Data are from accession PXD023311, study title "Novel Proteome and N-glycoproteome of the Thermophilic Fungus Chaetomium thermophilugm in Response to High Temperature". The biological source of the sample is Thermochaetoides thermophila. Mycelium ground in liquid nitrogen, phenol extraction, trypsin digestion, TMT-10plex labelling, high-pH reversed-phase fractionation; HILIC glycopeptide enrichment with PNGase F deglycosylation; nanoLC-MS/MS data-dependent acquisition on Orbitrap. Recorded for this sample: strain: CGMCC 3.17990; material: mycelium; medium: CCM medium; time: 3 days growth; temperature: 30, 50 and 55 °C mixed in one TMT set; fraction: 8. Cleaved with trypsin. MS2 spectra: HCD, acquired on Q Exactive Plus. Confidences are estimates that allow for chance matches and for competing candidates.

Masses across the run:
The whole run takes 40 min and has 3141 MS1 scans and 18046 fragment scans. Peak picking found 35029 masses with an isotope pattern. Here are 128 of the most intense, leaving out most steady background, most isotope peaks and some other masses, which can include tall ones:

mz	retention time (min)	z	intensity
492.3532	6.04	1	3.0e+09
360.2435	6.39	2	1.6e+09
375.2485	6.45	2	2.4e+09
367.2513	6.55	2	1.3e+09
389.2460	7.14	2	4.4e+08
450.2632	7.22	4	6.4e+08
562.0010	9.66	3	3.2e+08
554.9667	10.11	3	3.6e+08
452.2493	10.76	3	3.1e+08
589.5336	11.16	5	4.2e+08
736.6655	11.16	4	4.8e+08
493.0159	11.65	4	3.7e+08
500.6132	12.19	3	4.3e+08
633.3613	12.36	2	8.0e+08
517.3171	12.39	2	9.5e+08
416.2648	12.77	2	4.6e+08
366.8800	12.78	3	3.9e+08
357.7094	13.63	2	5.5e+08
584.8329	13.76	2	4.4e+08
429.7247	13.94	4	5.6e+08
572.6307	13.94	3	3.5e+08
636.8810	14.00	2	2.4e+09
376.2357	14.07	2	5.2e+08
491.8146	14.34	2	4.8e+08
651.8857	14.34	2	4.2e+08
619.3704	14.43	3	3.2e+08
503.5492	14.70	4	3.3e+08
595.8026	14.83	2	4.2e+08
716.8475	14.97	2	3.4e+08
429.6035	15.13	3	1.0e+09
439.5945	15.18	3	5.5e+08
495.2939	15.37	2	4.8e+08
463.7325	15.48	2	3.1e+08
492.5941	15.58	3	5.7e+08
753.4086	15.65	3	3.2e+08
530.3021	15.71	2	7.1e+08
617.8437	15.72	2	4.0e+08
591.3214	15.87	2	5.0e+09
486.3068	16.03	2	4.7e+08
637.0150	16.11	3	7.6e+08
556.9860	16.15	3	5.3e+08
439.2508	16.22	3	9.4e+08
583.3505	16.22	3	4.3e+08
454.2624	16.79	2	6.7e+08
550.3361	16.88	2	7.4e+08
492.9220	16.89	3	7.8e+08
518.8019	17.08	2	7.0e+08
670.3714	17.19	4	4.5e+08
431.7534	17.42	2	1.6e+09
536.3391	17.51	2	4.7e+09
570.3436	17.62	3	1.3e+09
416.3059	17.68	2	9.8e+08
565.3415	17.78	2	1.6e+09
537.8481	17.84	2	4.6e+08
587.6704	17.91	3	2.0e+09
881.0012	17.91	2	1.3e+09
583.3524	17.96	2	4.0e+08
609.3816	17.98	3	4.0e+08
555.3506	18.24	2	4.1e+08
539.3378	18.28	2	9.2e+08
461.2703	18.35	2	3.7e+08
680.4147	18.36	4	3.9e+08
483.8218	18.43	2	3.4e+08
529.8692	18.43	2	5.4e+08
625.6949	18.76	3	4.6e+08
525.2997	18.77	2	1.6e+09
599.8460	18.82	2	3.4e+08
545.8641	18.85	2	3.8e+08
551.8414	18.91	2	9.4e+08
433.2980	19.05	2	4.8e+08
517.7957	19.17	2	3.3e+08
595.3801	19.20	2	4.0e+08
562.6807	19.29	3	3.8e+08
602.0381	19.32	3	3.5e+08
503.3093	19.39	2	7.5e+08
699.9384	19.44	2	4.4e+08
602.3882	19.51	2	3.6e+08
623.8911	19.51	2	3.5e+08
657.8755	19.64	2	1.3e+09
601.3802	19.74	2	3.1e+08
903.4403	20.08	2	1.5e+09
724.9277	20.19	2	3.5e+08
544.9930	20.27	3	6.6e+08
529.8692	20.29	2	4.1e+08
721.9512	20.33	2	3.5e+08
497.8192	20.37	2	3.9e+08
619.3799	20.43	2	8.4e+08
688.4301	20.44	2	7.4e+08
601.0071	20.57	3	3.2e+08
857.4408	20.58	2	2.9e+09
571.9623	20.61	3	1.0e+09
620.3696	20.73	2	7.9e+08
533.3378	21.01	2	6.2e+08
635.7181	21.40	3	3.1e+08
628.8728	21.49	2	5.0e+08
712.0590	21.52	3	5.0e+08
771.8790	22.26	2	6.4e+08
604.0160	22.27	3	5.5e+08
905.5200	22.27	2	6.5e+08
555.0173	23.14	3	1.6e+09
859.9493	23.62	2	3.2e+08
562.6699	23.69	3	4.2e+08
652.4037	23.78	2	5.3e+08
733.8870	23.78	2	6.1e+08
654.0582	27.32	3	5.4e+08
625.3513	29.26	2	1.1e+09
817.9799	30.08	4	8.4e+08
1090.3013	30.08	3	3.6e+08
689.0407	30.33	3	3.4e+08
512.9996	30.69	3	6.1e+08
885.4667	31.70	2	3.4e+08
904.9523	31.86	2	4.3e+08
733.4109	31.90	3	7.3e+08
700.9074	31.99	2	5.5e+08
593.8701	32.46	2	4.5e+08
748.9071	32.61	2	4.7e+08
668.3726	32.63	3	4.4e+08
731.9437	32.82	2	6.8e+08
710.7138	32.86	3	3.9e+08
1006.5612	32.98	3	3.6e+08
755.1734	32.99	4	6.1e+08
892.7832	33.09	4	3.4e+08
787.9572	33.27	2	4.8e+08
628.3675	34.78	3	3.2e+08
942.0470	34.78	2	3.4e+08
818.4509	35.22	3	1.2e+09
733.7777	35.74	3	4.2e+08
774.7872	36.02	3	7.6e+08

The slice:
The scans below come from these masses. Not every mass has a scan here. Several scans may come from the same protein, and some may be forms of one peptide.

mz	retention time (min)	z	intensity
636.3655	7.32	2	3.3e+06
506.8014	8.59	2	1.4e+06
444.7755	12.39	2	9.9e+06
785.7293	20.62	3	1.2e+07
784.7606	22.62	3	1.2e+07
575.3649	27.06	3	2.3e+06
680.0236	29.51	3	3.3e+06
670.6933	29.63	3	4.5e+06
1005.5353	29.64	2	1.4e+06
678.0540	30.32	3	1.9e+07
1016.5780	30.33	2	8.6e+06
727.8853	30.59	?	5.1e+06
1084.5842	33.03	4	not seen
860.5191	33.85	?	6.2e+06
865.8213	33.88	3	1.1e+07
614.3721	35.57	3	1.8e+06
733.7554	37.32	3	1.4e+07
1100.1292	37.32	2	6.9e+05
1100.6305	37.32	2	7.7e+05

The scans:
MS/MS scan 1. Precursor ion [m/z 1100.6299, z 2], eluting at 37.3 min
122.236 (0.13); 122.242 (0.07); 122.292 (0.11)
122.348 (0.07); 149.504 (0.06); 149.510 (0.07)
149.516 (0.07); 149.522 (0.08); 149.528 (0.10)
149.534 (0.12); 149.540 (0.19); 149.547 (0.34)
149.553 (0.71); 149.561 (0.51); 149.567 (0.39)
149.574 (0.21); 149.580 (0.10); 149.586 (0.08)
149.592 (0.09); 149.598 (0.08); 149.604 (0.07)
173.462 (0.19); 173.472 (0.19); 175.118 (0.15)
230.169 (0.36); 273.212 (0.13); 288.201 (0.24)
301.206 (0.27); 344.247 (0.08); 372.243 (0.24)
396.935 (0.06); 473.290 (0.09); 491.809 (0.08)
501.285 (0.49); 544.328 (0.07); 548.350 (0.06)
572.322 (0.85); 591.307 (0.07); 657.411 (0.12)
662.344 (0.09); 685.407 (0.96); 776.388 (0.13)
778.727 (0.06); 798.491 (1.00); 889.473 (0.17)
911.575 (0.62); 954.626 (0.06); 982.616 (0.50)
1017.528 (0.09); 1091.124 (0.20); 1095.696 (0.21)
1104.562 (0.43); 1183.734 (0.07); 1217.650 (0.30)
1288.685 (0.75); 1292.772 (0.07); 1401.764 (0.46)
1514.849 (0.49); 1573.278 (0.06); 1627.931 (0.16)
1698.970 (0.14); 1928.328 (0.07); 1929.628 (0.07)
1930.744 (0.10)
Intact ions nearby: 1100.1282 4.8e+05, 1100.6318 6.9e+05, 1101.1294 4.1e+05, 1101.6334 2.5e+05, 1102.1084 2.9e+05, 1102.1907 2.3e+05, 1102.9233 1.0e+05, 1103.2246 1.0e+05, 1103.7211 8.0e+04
Marked peaks: b(6) 798.491, b(5) 685.407, b(4) 572.322, y(12) 1288.685, b(7) 911.575, b(8) 982.616, b(3) 501.285, y(14) 1514.849, y(13) 1401.764, y(10) 1104.562, tag ion 230.169, y(11) 1217.650, b(1) 301.206, y(2) 288.201, b(2) 372.243, b(9) 1095.696, p-H2O(2+) 1091.124, y(8) 889.473, y(15) 1627.931, y(1) 175.118, y(16) 1698.970, a(1) 273.212, y(7) 776.388, a(5) 657.411, a(3) 473.290, y(9) 1017.528, y(6) 662.344, a(2) 344.247, y(5) 591.307, a(4) 544.328, b(11)-H2O 1292.772
Rank 1: [TMT6plex]-AAEAILIALSQLNASSEIR isolated at M+1
Estimated confidence: 99%
Also possible: none found
Source protein: Exportin-T (CTHT_0070330, G0SHK4, Chaetomium thermophilum)

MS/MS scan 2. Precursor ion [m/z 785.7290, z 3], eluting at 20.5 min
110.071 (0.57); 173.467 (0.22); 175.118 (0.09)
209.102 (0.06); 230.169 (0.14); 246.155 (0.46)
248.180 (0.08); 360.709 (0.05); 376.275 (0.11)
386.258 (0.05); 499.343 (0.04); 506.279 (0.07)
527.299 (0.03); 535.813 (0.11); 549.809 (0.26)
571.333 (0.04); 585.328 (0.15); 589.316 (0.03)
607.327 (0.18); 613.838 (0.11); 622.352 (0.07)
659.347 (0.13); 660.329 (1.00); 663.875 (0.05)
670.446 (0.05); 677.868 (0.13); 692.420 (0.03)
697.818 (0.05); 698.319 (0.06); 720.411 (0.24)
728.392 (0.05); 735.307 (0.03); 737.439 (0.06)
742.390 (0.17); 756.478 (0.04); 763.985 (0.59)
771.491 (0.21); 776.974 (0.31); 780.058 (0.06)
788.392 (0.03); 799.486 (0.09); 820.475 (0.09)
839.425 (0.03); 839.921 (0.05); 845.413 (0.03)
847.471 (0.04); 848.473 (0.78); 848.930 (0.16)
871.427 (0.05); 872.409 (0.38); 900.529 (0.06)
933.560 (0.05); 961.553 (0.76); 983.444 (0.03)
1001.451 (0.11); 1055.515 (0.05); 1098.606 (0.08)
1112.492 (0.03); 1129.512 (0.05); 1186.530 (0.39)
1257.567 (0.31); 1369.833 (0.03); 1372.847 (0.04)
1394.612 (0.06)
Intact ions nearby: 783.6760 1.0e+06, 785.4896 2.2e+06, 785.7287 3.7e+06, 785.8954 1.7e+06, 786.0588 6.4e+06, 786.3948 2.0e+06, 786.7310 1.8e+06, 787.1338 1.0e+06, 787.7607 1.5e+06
Marked peaks: y(6) 660.329, b(5) 848.473, b(6) 961.553, Imm-H 110.071, y(2) 246.155, y(11) 1186.530, y(8) 872.409, y(12) 1257.567, b(7)(2+) 549.809, b(4) 720.411, b(3) 607.327, b(11)(2+) 742.390, b(8)(2+) 585.328, tag ion 230.169, b(10)(2+) 677.868, b(9)(2+) 613.838, y(9) 1001.451, y(1) 175.118, a(5) 820.475, b(7) 1098.606, b(2) 506.279, int. HA 209.102, y(13)(2+)+i 698.319, p-NH3(3+) 780.058, a(6) 933.560, y(13)(2+) 697.818, b(13)-NH3(2+) 839.921, b(17)(2+) 1055.515, y(10) 1129.512, b(13)-H2O(2+) 839.425, y(10)-NH3 1112.492, a(4) 692.420, b(3)-H2O 589.316, y(9)-H2O 983.444
Rank 1: [TMT6plex]-FETLQLHAGQEPDPTTN[Deamidated]AR
Estimated confidence: 99%
Also possible: none found
Source protein: O-acetylhomoserine aminocarboxypropyltransferase (CTHT_0008580, G0S034, Chaetomium thermophilum)

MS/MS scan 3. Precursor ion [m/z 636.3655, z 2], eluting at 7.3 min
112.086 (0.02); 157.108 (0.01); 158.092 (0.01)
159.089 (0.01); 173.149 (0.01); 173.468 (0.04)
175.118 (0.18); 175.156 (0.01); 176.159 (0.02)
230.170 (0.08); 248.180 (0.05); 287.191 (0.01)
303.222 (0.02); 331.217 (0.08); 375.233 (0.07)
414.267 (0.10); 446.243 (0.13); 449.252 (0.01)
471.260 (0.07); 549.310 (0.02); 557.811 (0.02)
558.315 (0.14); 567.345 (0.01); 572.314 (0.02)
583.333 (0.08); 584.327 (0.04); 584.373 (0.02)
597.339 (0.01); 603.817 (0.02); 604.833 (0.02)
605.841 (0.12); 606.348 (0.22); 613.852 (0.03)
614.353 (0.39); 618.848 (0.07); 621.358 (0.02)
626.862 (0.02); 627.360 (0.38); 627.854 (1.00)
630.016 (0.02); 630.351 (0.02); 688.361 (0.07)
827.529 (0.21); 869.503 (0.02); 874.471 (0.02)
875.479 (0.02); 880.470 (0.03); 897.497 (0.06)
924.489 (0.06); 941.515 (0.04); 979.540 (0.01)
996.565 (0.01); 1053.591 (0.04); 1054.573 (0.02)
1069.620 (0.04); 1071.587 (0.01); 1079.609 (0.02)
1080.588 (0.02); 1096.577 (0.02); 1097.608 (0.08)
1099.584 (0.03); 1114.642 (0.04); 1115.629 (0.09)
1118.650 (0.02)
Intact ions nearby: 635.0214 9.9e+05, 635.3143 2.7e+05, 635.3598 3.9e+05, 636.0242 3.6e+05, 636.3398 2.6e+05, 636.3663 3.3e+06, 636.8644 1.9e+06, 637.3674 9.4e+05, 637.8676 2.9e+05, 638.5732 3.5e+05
Marked peaks: p-NH3(2+) 627.854, p-H2O(2+) 627.360, y(1) 175.118, b(8) 1097.608, b(1) 331.217, tag ion 230.170, y(6) 688.361, y(3) 375.233, y(8)(2+) 471.260, b(6) 897.497, y(8)-NH3 924.489, a(8) 1069.620, y(8) 941.515, b(6)-NH3 880.470, a(1) 303.222, a(6) 869.503, b(3) 584.373, b(8)-H2O 1079.609, b(8)-NH3 1080.588, b(8)(2+) 549.310, Imm-R-NH3 112.086, b(3)-NH3 567.345, b(7) 996.565, y(1)-H2O 157.108, b(6)(2+) 449.252, b(7)-NH3 979.540, y(1)-NH3 158.092
Rank 1: [TMT6plex]-TPRPSEVTR
Estimated confidence: 50%
Also possible: none found
Source protein: Exportin-T (CTHT_0070330, G0SHK4, Chaetomium thermophilum), if the peptide is right

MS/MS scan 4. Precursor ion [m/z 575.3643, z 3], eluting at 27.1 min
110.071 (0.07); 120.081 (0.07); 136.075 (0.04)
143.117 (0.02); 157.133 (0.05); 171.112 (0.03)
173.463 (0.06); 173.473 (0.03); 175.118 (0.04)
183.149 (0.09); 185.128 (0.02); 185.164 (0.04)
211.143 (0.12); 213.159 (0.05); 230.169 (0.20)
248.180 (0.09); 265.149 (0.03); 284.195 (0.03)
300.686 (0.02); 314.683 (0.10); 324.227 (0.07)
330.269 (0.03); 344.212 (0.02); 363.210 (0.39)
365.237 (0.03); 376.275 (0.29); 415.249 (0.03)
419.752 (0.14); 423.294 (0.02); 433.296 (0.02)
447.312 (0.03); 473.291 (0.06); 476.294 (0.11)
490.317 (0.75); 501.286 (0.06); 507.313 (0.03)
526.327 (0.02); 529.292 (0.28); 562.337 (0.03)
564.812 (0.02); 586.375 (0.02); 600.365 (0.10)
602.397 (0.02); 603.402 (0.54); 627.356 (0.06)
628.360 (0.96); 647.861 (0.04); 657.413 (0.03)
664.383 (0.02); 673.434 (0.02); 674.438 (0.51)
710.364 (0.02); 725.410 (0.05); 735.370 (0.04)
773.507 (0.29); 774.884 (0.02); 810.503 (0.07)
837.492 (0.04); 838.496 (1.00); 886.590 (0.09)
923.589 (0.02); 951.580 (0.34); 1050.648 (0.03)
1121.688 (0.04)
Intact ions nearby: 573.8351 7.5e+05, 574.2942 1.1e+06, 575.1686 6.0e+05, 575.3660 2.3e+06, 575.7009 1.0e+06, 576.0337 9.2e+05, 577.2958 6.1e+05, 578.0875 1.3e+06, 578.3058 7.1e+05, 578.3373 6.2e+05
Marked peaks: b(6) 838.496, b(4) 628.360, y(2) 490.317, y(3) 603.402, y(4) 674.438, b(7) 951.580, y(5) 773.507, y(1) 376.275, b(3) 529.292, tag ion 230.169, int. PI 211.143, a(4) 600.365, int. PI-CO 183.149, y(6) 886.590, a(6) 810.503, int. PII 324.227, y(2)-NH3 473.291, b(5) 725.410, int. IV 213.159, int. AI-CO 157.133, int. IV-CO 185.164, b(9) 1121.688, b(8) 1050.648, y(4)-NH3 657.413, b(2) 415.249, int. VA 171.112, int. IVA 284.195, b(1) 344.212, a(7) 923.589, int. VA-CO 143.117, int. VPII 423.294, int. AI 185.128, y(3)-NH3 586.375
Rank 1: [TMT6plex]-NANVPIIVAINK[TMT6plex]
Estimated confidence: 99%
Also possible: none found
Source protein: Translation initiation factor IF-2, mitochondrial (CTHT_0017450, G0S2J5, Chaetomium thermophilum)

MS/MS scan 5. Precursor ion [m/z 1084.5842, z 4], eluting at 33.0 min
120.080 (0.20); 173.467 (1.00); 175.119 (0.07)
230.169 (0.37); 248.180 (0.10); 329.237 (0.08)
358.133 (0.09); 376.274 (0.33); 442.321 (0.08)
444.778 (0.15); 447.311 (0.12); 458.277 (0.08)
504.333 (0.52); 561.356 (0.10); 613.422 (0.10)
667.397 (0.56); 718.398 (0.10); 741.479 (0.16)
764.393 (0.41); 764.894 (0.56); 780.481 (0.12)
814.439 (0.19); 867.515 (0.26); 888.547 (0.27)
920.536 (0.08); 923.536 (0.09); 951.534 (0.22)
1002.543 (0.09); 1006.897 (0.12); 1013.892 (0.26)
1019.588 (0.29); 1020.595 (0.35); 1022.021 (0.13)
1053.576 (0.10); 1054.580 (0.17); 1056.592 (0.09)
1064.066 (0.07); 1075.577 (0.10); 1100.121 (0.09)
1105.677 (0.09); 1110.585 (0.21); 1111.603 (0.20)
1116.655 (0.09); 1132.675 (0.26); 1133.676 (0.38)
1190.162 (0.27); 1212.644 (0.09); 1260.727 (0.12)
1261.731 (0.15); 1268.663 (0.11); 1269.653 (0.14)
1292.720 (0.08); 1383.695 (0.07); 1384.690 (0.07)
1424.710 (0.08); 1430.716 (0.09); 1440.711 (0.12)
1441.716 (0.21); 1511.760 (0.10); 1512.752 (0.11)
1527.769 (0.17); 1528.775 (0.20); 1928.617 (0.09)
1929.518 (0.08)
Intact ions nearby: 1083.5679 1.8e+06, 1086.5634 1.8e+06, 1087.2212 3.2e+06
Marked peaks: y(13)(2+)+i 764.894, y(13)(2+) 764.393, tag ion 230.169, b(13)(2+) 951.534, y(13)+i 1528.775, y(7) 814.439, y(13) 1527.769, b(4) 718.398, b(16)(2+) 1100.121, y(12) 1430.716, b(15)(2+) 1056.592, y(32)-H2O(2+) 1929.518, b(2) 458.277, y(1) 175.119
Rank 1: [TMT6plex]-IDM[Oxidation]LPTGLDETIK[TMT6plex]PLSPWQPVPPNEYIPEAQTLR isolated at M+2
Estimated confidence: 90%
Also possible: none found
Source protein: Amine oxidase (CTHT_0016800, G0S2D0, Chaetomium thermophilum)

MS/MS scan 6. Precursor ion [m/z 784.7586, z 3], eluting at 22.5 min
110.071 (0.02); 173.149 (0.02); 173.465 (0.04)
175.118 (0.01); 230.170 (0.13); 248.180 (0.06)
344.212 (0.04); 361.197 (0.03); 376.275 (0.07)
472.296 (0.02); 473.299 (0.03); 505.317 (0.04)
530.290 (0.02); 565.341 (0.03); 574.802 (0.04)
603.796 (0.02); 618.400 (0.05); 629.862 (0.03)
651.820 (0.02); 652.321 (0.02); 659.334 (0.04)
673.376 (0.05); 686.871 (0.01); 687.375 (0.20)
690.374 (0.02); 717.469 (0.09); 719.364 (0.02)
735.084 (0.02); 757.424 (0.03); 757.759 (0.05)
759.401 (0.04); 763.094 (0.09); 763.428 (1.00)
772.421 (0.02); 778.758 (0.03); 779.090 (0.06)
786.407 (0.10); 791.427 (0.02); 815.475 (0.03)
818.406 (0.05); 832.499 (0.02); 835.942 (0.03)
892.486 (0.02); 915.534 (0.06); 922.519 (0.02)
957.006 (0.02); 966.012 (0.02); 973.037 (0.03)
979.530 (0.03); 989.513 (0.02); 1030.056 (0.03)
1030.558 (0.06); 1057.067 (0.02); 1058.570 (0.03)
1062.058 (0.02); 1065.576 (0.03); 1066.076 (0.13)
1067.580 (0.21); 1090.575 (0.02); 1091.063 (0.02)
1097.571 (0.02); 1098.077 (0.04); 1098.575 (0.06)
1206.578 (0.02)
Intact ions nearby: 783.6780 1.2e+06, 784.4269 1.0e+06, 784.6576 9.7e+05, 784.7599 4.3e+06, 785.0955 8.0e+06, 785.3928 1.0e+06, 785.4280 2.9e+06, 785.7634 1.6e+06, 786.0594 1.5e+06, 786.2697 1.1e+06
Marked peaks: p-CH4SO(3+) 763.428, b(7)(2+) 687.375, tag ion 230.170, y(4) 717.469, y(1) 376.275, y(6)-CH4SO 915.534, p-NH3(3+) 779.090, y(7)-CH4SO 1030.558, b(9)(2+) 818.406, y(3) 618.400, b(3) 659.334, y(2) 505.317, b(1) 344.212, b(6)(2+) 629.862, p-H2O(3+) 778.758, b(5)(2+) 565.341, y(5)-NH3 815.475, y(6) 979.530, y(8)-NH3 1206.578, y(5) 832.499, y(8)-NH3(2+) 603.796, b(4) 772.421, b(2) 530.290
Rank 1: [TMT6plex]-NWELK[TMT6plex]EDM[Oxidation]DVIEK[TMT6plex]
Estimated confidence: 99%
Also possible: none found
Source protein: 4-hydroxyphenylpyruvate dioxygenase (CTHT_0002700, G0RZE7, Chaetomium thermophilum)

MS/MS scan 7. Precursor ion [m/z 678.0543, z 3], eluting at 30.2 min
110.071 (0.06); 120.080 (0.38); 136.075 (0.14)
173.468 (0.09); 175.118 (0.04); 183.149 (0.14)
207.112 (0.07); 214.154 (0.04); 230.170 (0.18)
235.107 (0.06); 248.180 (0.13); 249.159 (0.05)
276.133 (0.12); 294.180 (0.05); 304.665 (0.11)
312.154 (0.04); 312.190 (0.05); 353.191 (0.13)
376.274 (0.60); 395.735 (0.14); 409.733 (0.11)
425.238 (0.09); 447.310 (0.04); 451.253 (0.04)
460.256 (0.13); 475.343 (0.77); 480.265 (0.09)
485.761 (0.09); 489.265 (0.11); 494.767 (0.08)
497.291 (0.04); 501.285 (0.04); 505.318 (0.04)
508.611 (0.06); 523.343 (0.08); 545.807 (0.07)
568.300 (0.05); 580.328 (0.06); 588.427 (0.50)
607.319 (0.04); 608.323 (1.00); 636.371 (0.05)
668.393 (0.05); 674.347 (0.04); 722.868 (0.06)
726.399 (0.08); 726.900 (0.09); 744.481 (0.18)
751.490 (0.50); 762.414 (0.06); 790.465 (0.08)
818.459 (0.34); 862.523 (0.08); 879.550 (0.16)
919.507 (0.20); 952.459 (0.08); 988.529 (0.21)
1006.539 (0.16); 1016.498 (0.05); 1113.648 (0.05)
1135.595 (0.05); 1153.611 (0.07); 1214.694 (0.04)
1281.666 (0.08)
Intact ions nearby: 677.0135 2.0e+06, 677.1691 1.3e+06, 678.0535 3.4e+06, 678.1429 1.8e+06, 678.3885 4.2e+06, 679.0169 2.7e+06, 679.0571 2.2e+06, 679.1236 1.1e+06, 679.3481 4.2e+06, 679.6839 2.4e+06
Marked peaks: b(3) 608.323, y(2) 475.343, y(1) 376.274, y(3) 588.427, y(4) 751.490, Imm-F 120.080, b(5) 818.459, b(7)-H2O 988.529, b(6) 919.507, tag ion 230.170, b(7) 1006.539, y(5) 879.550, Imm-Y 136.075, int. FQ 276.133, b(2) 480.265, b(9) 1281.666, a(5) 790.465, y(5)-NH3 862.523, b(8) 1153.611, int. SF-CO 207.112, int. SF 235.107, a(3) 580.328, b(8)-H2O 1135.595, int. PIT-H2O 294.180, y(7) 1113.648, int. PIT 312.190, y(8) 1214.694, int. PITSFQ 674.347
Rank 1: [TMT6plex]-SYQPITSFQYIVK[TMT6plex]
Estimated confidence: 99%
Also possible: none found
Source protein: Endo-chitosanase (CTHT_0036340, G0S7C3, Chaetomium thermophilum)

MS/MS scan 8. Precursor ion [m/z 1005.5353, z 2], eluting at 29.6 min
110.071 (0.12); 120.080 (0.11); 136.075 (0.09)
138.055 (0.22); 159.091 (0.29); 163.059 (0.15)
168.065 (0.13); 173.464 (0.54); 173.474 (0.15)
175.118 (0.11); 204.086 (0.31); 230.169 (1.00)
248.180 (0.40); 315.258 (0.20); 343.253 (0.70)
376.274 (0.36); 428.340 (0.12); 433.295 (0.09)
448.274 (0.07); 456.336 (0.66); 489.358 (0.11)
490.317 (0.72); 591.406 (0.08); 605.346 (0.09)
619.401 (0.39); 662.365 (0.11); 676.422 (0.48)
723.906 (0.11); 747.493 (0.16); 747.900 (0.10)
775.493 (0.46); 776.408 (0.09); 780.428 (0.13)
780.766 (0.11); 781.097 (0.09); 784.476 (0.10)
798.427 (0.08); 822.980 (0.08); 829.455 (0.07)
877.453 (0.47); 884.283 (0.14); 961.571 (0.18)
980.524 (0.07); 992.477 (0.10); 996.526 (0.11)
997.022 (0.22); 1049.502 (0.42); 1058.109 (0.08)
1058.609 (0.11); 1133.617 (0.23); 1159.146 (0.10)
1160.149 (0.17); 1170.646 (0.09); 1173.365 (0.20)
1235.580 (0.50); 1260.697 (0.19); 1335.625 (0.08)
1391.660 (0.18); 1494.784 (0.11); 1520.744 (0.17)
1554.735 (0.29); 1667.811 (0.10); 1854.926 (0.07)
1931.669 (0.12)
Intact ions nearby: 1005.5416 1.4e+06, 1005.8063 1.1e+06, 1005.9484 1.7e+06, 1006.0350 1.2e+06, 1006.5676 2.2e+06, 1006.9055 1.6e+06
Marked peaks: tag ion 230.169, y(3) 490.317, b(1) 343.253, b(2) 456.336, y(10) 1235.580, b(4) 676.422, y(7) 877.453, b(5) 775.493, y(9) 1049.502, b(3) 619.401, y(1) 376.274, Imm-W 159.091, y(13) 1554.735, b(8) 1133.617, p-NH3(2+) 997.022, a(1) 315.258, b(6) 961.571, y(12) 1391.660, b(12) 1520.744, a(5) 747.493, a(2) 428.340, y(5) 662.365, p-H2O(2+) 996.526, y(14) 1667.811, y(8) 992.477, Imm-Y 136.075, y(6) 776.408, y(2) 433.295, y(4) 605.346, a(3) 591.406
Rank 1: [TMT6plex]-LIYGVWGDTNGDGGK[TMT6plex]
Estimated confidence: 99%
Also possible: none found
Source protein: Endo-chitosanase (CTHT_0036340, G0S7C3, Chaetomium thermophilum)

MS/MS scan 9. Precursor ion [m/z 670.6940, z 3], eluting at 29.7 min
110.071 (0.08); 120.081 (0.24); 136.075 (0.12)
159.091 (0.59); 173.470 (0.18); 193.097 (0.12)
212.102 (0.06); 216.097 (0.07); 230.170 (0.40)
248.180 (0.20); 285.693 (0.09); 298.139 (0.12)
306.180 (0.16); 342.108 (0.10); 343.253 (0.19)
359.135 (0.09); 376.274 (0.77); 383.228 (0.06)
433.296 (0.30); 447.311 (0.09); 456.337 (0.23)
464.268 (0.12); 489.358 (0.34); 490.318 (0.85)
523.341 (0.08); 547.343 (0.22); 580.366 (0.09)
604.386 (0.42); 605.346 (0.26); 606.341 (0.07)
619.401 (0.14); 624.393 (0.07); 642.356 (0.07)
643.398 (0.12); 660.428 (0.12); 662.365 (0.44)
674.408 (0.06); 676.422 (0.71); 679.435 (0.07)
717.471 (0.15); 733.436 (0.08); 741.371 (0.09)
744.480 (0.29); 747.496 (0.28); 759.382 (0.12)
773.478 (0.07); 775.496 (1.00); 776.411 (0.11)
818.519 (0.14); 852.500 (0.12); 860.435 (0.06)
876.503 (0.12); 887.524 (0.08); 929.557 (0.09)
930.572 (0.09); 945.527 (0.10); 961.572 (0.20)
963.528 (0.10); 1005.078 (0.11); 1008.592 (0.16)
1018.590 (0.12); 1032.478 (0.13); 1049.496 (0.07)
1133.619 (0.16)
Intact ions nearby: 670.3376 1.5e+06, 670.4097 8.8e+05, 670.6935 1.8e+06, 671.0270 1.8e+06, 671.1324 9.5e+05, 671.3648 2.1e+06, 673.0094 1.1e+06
Same neutral mass as scan 8, in a different charge state and at about the same time. The peaks in common include that scan's b(8), y(1), y(2), y(3), y(4), y(5), y(6) and y(9).
Marked peaks: b(5) 775.496, y(3) 490.318, y(1) 376.274, b(4) 676.422, Imm-W 159.091, y(5) 662.365, tag ion 230.170, y(2) 433.296, a(5) 747.496, y(4) 605.346, b(2) 456.337, b(6) 961.572, b(1) 343.253, b(8) 1133.619, b(3) 619.401, y(9)-NH3 1032.478, y(6)-NH3 759.382, b(7) 1018.590, Imm-Y 136.075, y(6) 776.411, int. WGD 359.135, y(9) 1049.496, int. TN 216.097, y(7)-NH3 860.435
Rank 1: [TMT6plex]-LIYGVWGDTNGDGGK[TMT6plex]
Estimated confidence: 99%
Also possible: none found
Source protein: Endo-chitosanase (CTHT_0036340, G0S7C3, Chaetomium thermophilum)

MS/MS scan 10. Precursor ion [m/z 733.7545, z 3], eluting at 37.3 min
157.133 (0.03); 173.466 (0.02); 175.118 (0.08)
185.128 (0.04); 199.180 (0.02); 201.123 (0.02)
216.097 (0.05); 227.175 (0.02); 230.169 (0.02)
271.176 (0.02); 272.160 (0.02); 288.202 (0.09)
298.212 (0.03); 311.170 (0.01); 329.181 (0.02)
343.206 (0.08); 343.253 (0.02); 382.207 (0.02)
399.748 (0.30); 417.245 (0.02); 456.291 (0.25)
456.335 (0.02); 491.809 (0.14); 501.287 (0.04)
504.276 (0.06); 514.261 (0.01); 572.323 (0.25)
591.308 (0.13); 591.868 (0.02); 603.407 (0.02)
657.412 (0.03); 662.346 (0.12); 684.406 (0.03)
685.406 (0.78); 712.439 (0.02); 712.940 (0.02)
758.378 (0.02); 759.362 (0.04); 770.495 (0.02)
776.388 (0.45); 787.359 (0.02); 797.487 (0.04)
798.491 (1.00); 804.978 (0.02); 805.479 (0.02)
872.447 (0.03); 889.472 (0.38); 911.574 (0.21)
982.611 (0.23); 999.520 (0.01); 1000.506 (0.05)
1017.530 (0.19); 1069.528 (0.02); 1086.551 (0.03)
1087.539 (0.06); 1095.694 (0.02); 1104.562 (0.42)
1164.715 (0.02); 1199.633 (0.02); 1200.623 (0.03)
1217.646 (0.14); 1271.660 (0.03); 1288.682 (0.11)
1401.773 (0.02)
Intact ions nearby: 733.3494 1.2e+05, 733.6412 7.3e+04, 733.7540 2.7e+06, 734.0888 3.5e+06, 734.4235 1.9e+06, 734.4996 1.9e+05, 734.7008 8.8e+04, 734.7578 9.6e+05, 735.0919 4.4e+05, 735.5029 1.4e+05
Marked peaks: b(6) 798.491, b(5) 685.406, y(7) 776.388, y(10) 1104.562, y(8) 889.472, b(4) 572.323, b(8) 982.611, b(7) 911.574, y(9) 1017.530, y(11) 1217.646, y(5) 591.308, y(6) 662.346, y(12) 1288.682, y(2) 288.202, y(1) 175.118, y(10)-NH3 1087.539, y(4) 504.276, y(9)-NH3 1000.506, int. SQ 216.097, int. AI 185.128, y(7)-NH3 759.362, b(3) 501.287, y(10)-H2O 1086.551, int. AI-CO 157.133, a(5) 657.412, y(11)-NH3 1200.623, int. AIL 298.212, y(8)-NH3 872.447, y(12)-NH3 1271.660, b(9) 1095.694, y(13) 1401.773, int. LSQ 329.181, int. IL 227.175, int. ALS 272.160, y(3) 417.245, int. LS 201.123, int. IL-CO 199.180, y(11)-H2O 1199.633, a(6) 770.495, y(7)-H2O 758.378, b(10)-H2O 1164.715, y(2)-NH3 271.176, tag ion 230.169, int. LSQ-H2O 311.170, y(9)-H2O 999.520
Rank 1: [TMT6plex]-AAEAILIALSQLNASSEIR
Estimated confidence: 99%
Also possible: none found
Source protein: Exportin-T (CTHT_0070330, G0SHK4, Chaetomium thermophilum)

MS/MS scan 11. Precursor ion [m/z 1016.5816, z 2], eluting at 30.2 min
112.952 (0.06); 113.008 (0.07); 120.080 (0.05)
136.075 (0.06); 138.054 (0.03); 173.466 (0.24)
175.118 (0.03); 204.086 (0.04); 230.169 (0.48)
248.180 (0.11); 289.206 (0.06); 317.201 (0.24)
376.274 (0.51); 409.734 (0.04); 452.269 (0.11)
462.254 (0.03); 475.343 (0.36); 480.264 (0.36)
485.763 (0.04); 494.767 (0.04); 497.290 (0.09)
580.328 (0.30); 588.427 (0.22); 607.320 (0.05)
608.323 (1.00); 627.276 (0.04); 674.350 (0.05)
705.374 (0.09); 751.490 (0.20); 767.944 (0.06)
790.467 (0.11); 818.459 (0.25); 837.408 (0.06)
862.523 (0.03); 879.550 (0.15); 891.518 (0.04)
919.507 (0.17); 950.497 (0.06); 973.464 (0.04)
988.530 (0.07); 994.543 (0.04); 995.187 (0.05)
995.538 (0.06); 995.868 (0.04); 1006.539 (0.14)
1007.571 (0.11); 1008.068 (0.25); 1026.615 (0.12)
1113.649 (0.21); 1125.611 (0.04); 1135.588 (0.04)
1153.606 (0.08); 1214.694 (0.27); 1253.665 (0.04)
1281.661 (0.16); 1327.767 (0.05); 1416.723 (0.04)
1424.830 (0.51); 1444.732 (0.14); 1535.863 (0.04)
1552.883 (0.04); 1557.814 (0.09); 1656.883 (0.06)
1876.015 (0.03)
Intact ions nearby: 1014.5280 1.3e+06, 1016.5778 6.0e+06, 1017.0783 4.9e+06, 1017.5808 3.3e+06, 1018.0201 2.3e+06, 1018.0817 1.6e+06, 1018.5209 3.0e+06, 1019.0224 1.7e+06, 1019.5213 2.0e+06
Same neutral mass as scan 7, in a different charge state and at about the same time. The peaks in common include that scan's b(9), y(1), y(2), y(3), y(4), y(5), y(7) and y(8).
Marked peaks: b(3) 608.323, y(10) 1424.830, y(1) 376.274, tag ion 230.169, y(2) 475.343, b(2) 480.264, a(3) 580.328, y(8) 1214.694, b(5) 818.459, p-NH3(2+) 1008.068, b(1) 317.201, y(3) 588.427, y(7) 1113.649, y(4) 751.490, b(6) 919.507, b(9) 1281.661, y(5) 879.550, b(7) 1006.539, b(10) 1444.732, y(6) 1026.615, a(2) 452.269, p-H2O(2+) 1007.571, a(5) 790.467, b(11) 1557.814, b(4) 705.374, b(8) 1153.606, b(7)-H2O 988.530, Imm-Y 136.075, a(1) 289.206, b(12) 1656.883, y(11)-H2O(2+) 767.944, y(9) 1327.767, Imm-F 120.080, int. PITSFQ 674.350, a(10) 1416.723, b(8)-H2O 1135.588, y(11) 1552.883, y(11)-NH3 1535.863, a(9) 1253.665, a(8) 1125.611, y(5)-NH3 862.523, b(2)-H2O 462.254
Rank 1: [TMT6plex]-SYQPITSFQYIVK[TMT6plex]
Estimated confidence: 99%
Also possible: none found
Source protein: Endo-chitosanase (CTHT_0036340, G0S7C3, Chaetomium thermophilum)

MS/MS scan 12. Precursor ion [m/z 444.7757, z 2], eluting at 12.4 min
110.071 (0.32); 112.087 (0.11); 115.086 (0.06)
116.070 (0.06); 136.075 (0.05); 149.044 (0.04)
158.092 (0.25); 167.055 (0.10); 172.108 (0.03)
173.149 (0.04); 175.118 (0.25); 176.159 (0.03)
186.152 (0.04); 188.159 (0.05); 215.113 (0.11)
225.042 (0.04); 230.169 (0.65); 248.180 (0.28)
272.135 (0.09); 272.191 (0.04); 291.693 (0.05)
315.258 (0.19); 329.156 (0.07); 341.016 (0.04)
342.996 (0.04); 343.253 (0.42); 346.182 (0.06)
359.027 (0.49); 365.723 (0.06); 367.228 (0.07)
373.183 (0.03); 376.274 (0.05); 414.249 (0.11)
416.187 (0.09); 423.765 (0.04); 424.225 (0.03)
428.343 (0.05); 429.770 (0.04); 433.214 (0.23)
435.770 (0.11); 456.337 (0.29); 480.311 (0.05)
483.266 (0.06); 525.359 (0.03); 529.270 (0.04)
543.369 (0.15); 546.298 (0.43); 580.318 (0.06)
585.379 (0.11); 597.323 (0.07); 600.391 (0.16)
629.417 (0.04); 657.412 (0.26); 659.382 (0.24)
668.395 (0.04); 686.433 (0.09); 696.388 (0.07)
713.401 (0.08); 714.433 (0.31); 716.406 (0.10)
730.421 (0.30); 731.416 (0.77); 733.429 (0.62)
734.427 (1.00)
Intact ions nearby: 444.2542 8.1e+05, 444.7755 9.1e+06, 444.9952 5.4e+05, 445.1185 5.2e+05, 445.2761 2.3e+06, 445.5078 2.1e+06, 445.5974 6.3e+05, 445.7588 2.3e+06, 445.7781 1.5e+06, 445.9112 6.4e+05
Marked peaks: tag ion 230.169, y(6) 546.298, b(1) 343.253, b(6) 714.433, b(2) 456.337, b(5) 657.412, y(1) 175.118, y(1)-NH3 158.092, y(5) 433.214, a(1) 315.258, b(4) 600.391, b(3) 543.369, y(2)-NH3 215.113, Imm-R-NH3 112.087, p-H2O(2+) 435.770, y(5)-NH3 416.187, a(6) 686.433, y(3)-NH3 272.135, y(4)-NH3 329.156, y(4) 346.182, a(2) 428.343, y(6)-NH3 529.270, a(5) 629.417, b(3)-H2O 525.359
Rank 1: [TMT6plex]-LISGGGR
Estimated confidence: 99%
Also possible: none found
Source protein: WD repeat-containing protein JIP5 (CTHT_0048010, G0SAW3, Chaetomium thermophilum)

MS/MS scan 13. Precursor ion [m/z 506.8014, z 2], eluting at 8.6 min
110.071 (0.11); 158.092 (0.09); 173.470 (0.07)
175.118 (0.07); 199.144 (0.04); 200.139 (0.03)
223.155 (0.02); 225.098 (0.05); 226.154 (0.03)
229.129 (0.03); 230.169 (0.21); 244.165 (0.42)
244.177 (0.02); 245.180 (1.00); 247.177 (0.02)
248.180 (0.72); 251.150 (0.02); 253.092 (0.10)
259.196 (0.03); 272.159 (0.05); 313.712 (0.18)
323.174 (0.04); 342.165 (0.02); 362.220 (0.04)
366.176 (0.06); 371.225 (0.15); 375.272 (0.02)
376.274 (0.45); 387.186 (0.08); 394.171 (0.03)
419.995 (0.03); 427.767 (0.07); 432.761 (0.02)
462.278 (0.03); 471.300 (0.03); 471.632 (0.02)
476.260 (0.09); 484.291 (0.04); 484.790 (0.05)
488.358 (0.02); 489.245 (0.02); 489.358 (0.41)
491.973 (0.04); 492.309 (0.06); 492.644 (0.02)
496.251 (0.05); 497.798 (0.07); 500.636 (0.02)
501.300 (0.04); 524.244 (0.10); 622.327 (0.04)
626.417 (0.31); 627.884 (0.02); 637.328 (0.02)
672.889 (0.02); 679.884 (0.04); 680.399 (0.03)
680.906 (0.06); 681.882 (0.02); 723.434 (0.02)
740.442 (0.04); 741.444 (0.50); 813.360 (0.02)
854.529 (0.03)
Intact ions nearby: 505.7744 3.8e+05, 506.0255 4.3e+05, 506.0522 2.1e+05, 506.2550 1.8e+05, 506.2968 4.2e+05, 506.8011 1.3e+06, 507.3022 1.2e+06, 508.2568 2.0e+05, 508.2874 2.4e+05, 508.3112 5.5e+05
Marked peaks: none made
Rank 1: unknown

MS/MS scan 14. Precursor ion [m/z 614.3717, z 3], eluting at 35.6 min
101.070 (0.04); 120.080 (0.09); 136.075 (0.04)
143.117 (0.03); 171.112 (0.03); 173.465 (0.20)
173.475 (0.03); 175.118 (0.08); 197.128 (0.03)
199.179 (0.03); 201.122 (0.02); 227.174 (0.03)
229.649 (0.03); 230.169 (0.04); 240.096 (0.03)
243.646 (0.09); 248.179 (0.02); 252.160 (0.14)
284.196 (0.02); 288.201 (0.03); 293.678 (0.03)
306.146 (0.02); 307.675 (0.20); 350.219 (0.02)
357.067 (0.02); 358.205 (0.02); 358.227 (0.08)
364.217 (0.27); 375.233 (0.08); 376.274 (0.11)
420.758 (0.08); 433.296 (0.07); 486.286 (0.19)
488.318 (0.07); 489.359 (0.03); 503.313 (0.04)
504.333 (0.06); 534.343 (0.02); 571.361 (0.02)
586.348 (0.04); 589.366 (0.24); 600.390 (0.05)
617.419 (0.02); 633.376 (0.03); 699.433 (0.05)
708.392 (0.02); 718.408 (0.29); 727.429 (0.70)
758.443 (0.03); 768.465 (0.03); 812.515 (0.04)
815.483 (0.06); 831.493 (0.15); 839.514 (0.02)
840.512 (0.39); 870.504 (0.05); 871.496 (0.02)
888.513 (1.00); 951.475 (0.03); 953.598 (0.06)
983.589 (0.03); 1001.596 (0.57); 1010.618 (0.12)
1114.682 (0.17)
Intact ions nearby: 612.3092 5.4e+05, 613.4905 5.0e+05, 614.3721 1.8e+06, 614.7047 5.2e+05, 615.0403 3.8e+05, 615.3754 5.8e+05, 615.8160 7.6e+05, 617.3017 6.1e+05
Marked peaks: y(8) 888.513, b(5) 727.429, y(9) 1001.596, b(6) 840.512, y(6) 718.408, y(5) 589.366, b(3) 486.286, y(10) 1114.682, y(7) 831.493, b(8) 1010.618, y(1) 175.118, b(2) 358.227, y(3) 375.233, y(4) 488.318, b(7) 953.598, a(5) 699.433, y(8)-H2O 870.504, a(6) 812.515, Imm-Q 101.070, tag ion 230.169, y(9)-H2O 983.589, int. LL 227.174, int. LG 171.112, int. LG-CO 143.117, y(2) 288.201, int. LL-CO 199.179, y(3)-NH3 358.205, int. LLG 284.196, int. LS 201.122, y(5)-H2O 571.361
Rank 1: [TMT6plex]-GAQQLLLGLETLSLR
Estimated confidence: 99%
Also possible: none found
Source protein: O-acetylhomoserine aminocarboxypropyltransferase (CTHT_0008580, G0S034, Chaetomium thermophilum)

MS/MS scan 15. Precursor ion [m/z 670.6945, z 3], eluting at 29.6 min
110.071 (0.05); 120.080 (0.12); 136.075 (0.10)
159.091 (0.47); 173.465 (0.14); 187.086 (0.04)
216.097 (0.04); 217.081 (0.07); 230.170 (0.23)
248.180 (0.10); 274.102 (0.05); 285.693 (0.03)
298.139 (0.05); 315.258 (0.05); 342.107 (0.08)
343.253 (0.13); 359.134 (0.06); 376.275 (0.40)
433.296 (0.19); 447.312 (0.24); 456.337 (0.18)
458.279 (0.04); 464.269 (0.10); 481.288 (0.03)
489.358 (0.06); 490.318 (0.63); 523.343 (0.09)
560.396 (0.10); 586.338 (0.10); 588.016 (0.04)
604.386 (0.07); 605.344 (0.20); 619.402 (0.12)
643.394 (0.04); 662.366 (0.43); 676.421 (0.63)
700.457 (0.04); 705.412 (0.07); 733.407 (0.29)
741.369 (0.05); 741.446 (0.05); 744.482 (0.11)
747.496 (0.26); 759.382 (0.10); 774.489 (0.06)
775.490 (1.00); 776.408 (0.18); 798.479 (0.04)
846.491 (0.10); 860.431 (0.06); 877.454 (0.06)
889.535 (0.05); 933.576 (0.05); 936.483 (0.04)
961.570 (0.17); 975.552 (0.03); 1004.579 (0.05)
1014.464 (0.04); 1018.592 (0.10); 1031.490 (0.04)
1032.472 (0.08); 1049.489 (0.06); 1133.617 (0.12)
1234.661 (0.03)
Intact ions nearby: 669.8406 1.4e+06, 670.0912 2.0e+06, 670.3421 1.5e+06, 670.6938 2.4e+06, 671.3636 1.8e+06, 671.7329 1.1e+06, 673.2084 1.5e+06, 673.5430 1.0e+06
The same precursor as scan 9 and at about the same time. The peaks in common include scan 9's b(7), b(8), y(1), y(2), y(3), y(4), y(5) and y(6).
Marked peaks: b(5) 775.490, y(3) 490.318, b(4) 676.421, Imm-W 159.091, y(5) 662.366, y(1) 376.275, a(5) 747.496, tag ion 230.170, y(4) 605.344, y(2) 433.296, y(6) 776.408, b(2) 456.337, b(6) 961.570, b(1) 343.253, b(3) 619.402, b(8) 1133.617, b(7) 1018.592, y(6)-NH3 759.382, Imm-Y 136.075, y(9)-NH3 1032.472, int. DT 217.081, int. WGD 359.134, y(7) 877.454, y(7)-NH3 860.431, a(6) 933.576, int. GDT 274.102, a(1) 315.258, int. TN 216.097, y(9)-H2O 1031.490, b(9) 1234.661
Rank 1: [TMT6plex]-LIYGVWGDTNGDGGK[TMT6plex]
Estimated confidence: 99%
Also possible: none found
Source protein: Endo-chitosanase (CTHT_0036340, G0S7C3, Chaetomium thermophilum)

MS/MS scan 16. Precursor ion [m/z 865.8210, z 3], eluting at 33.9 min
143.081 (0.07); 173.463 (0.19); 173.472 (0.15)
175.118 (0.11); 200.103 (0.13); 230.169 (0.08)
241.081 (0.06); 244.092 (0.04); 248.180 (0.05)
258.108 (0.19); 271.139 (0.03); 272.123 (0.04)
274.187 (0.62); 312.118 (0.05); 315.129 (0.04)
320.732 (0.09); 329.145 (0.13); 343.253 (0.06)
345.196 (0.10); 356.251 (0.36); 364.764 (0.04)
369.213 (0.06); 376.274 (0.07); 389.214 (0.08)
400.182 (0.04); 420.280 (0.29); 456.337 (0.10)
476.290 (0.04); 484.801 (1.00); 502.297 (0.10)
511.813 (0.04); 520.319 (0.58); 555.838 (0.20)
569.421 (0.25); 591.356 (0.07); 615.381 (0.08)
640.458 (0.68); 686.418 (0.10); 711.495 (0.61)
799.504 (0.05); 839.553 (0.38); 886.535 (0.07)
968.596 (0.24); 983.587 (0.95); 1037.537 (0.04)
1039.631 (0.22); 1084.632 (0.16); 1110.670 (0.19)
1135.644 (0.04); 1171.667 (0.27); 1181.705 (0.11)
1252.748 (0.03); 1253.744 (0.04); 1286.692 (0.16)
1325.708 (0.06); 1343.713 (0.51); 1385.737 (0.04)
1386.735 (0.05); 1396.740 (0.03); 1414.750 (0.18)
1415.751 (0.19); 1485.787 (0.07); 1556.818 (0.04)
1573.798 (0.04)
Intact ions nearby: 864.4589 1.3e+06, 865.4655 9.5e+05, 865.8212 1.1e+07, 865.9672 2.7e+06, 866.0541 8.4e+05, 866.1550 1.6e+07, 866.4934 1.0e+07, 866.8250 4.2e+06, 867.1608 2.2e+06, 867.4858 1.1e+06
Marked peaks: y(9) 983.587, b(4) 640.458, y(2) 274.187, b(5) 711.495, y(13) 1343.713, b(6) 839.553, y(11) 1171.667, b(3) 569.421, b(7) 968.596, b(8) 1039.631, int. QE 258.108, b(9) 1110.670, y(14)+i 1415.751, y(14) 1414.750, y(10) 1084.632, y(12) 1286.692, int. AQE 329.145, int. AQ 200.103, b(10) 1181.705, y(1) 175.118, y(6) 686.418, b(2) 456.337, y(4) 502.297, y(3) 389.214, tag ion 230.169, y(5) 615.381, int. AA 143.081, y(15) 1485.787, y(8) 886.535, y(13)-H2O 1325.708, int. PSLA 369.213, b(1) 343.253, y(7) 799.504, int. AGD 244.092, int. EAA 272.123, b(11)+i 1253.744, int. AAQE 400.182, int. AAGD 315.129, y(16) 1556.818, int. AAQ 271.139, y(14)-H2O 1396.740, b(11) 1252.748
Rank 1: [TMT6plex]-LILAAQEAAAAGDSTPSLAIIDVR
Estimated confidence: 99%
Also possible: none found
Source protein: Phosphoprotein phosphatase-like protein (CTHT_0035490, G0S6T1, Chaetomium thermophilum)

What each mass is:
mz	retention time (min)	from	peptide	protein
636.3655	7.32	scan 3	[TMT6plex]-TPRPSEVTR (uncertain)	Exportin-T (G0SHK4), if the peptide is right
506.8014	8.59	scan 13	unlabelled	-
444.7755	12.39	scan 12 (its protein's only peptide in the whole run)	[TMT6plex]-LISGGGR	WD repeat-containing protein JIP5 (G0SAW3) (rests on one peptide)
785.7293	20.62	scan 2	[TMT6plex]-FETLQLHAGQEPDPTTN[Deamidated]AR	O-acetylhomoserine aminocarboxypropyltransferase (G0S034)
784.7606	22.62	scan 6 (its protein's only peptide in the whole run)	[TMT6plex]-NWELK[TMT6plex]EDM[Oxidation]DVIEK[TMT6plex]	4-hydroxyphenylpyruvate dioxygenase (G0RZE7) (rests on one peptide)
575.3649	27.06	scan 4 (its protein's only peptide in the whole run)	[TMT6plex]-NANVPIIVAINK[TMT6plex]	Translation initiation factor IF-2, mitochondrial (G0S2J5) (rests on one peptide)
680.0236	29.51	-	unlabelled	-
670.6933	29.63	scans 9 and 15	[TMT6plex]-LIYGVWGDTNGDGGK[TMT6plex]	Endo-chitosanase (G0S7C3)
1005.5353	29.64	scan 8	[TMT6plex]-LIYGVWGDTNGDGGK[TMT6plex]	Endo-chitosanase (G0S7C3)
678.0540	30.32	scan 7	[TMT6plex]-SYQPITSFQYIVK[TMT6plex]	Endo-chitosanase (G0S7C3)
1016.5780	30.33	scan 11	[TMT6plex]-SYQPITSFQYIVK[TMT6plex]	Endo-chitosanase (G0S7C3)
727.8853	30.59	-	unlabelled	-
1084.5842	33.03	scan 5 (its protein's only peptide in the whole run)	[TMT6plex]-IDM[Oxidation]LPTGLDETIK[TMT6plex]PLSPWQPVPPNEYIPEAQTLR isolated at M+2	Amine oxidase (G0S2D0) (rests on one peptide)
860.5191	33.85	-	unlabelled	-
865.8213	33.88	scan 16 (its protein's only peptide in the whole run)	[TMT6plex]-LILAAQEAAAAGDSTPSLAIIDVR	Phosphoprotein phosphatase-like protein (G0S6T1) (rests on one peptide)
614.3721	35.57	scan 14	[TMT6plex]-GAQQLLLGLETLSLR	O-acetylhomoserine aminocarboxypropyltransferase (G0S034)
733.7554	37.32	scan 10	[TMT6plex]-AAEAILIALSQLNASSEIR	Exportin-T (G0SHK4)
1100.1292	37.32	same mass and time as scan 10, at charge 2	[TMT6plex]-AAEAILIALSQLNASSEIR	Exportin-T (G0SHK4)
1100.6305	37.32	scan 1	[TMT6plex]-AAEAILIALSQLNASSEIR isolated at M+1	Exportin-T (G0SHK4)

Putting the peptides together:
- Scans 2 and 14: 2 peptides of O-acetylhomoserine aminocarboxypropyltransferase (CTHT_0008580, G0S034, Chaetomium thermophilum). These scans cover residues 8-26 and 282-296 of its 439 residues.
- Scans 7, 8, 9, 11 and 15: 2 peptides of Endo-chitosanase (CTHT_0036340, G0S7C3, Chaetomium thermophilum). These scans cover residues 106-118 and 170-184 of its 468 residues.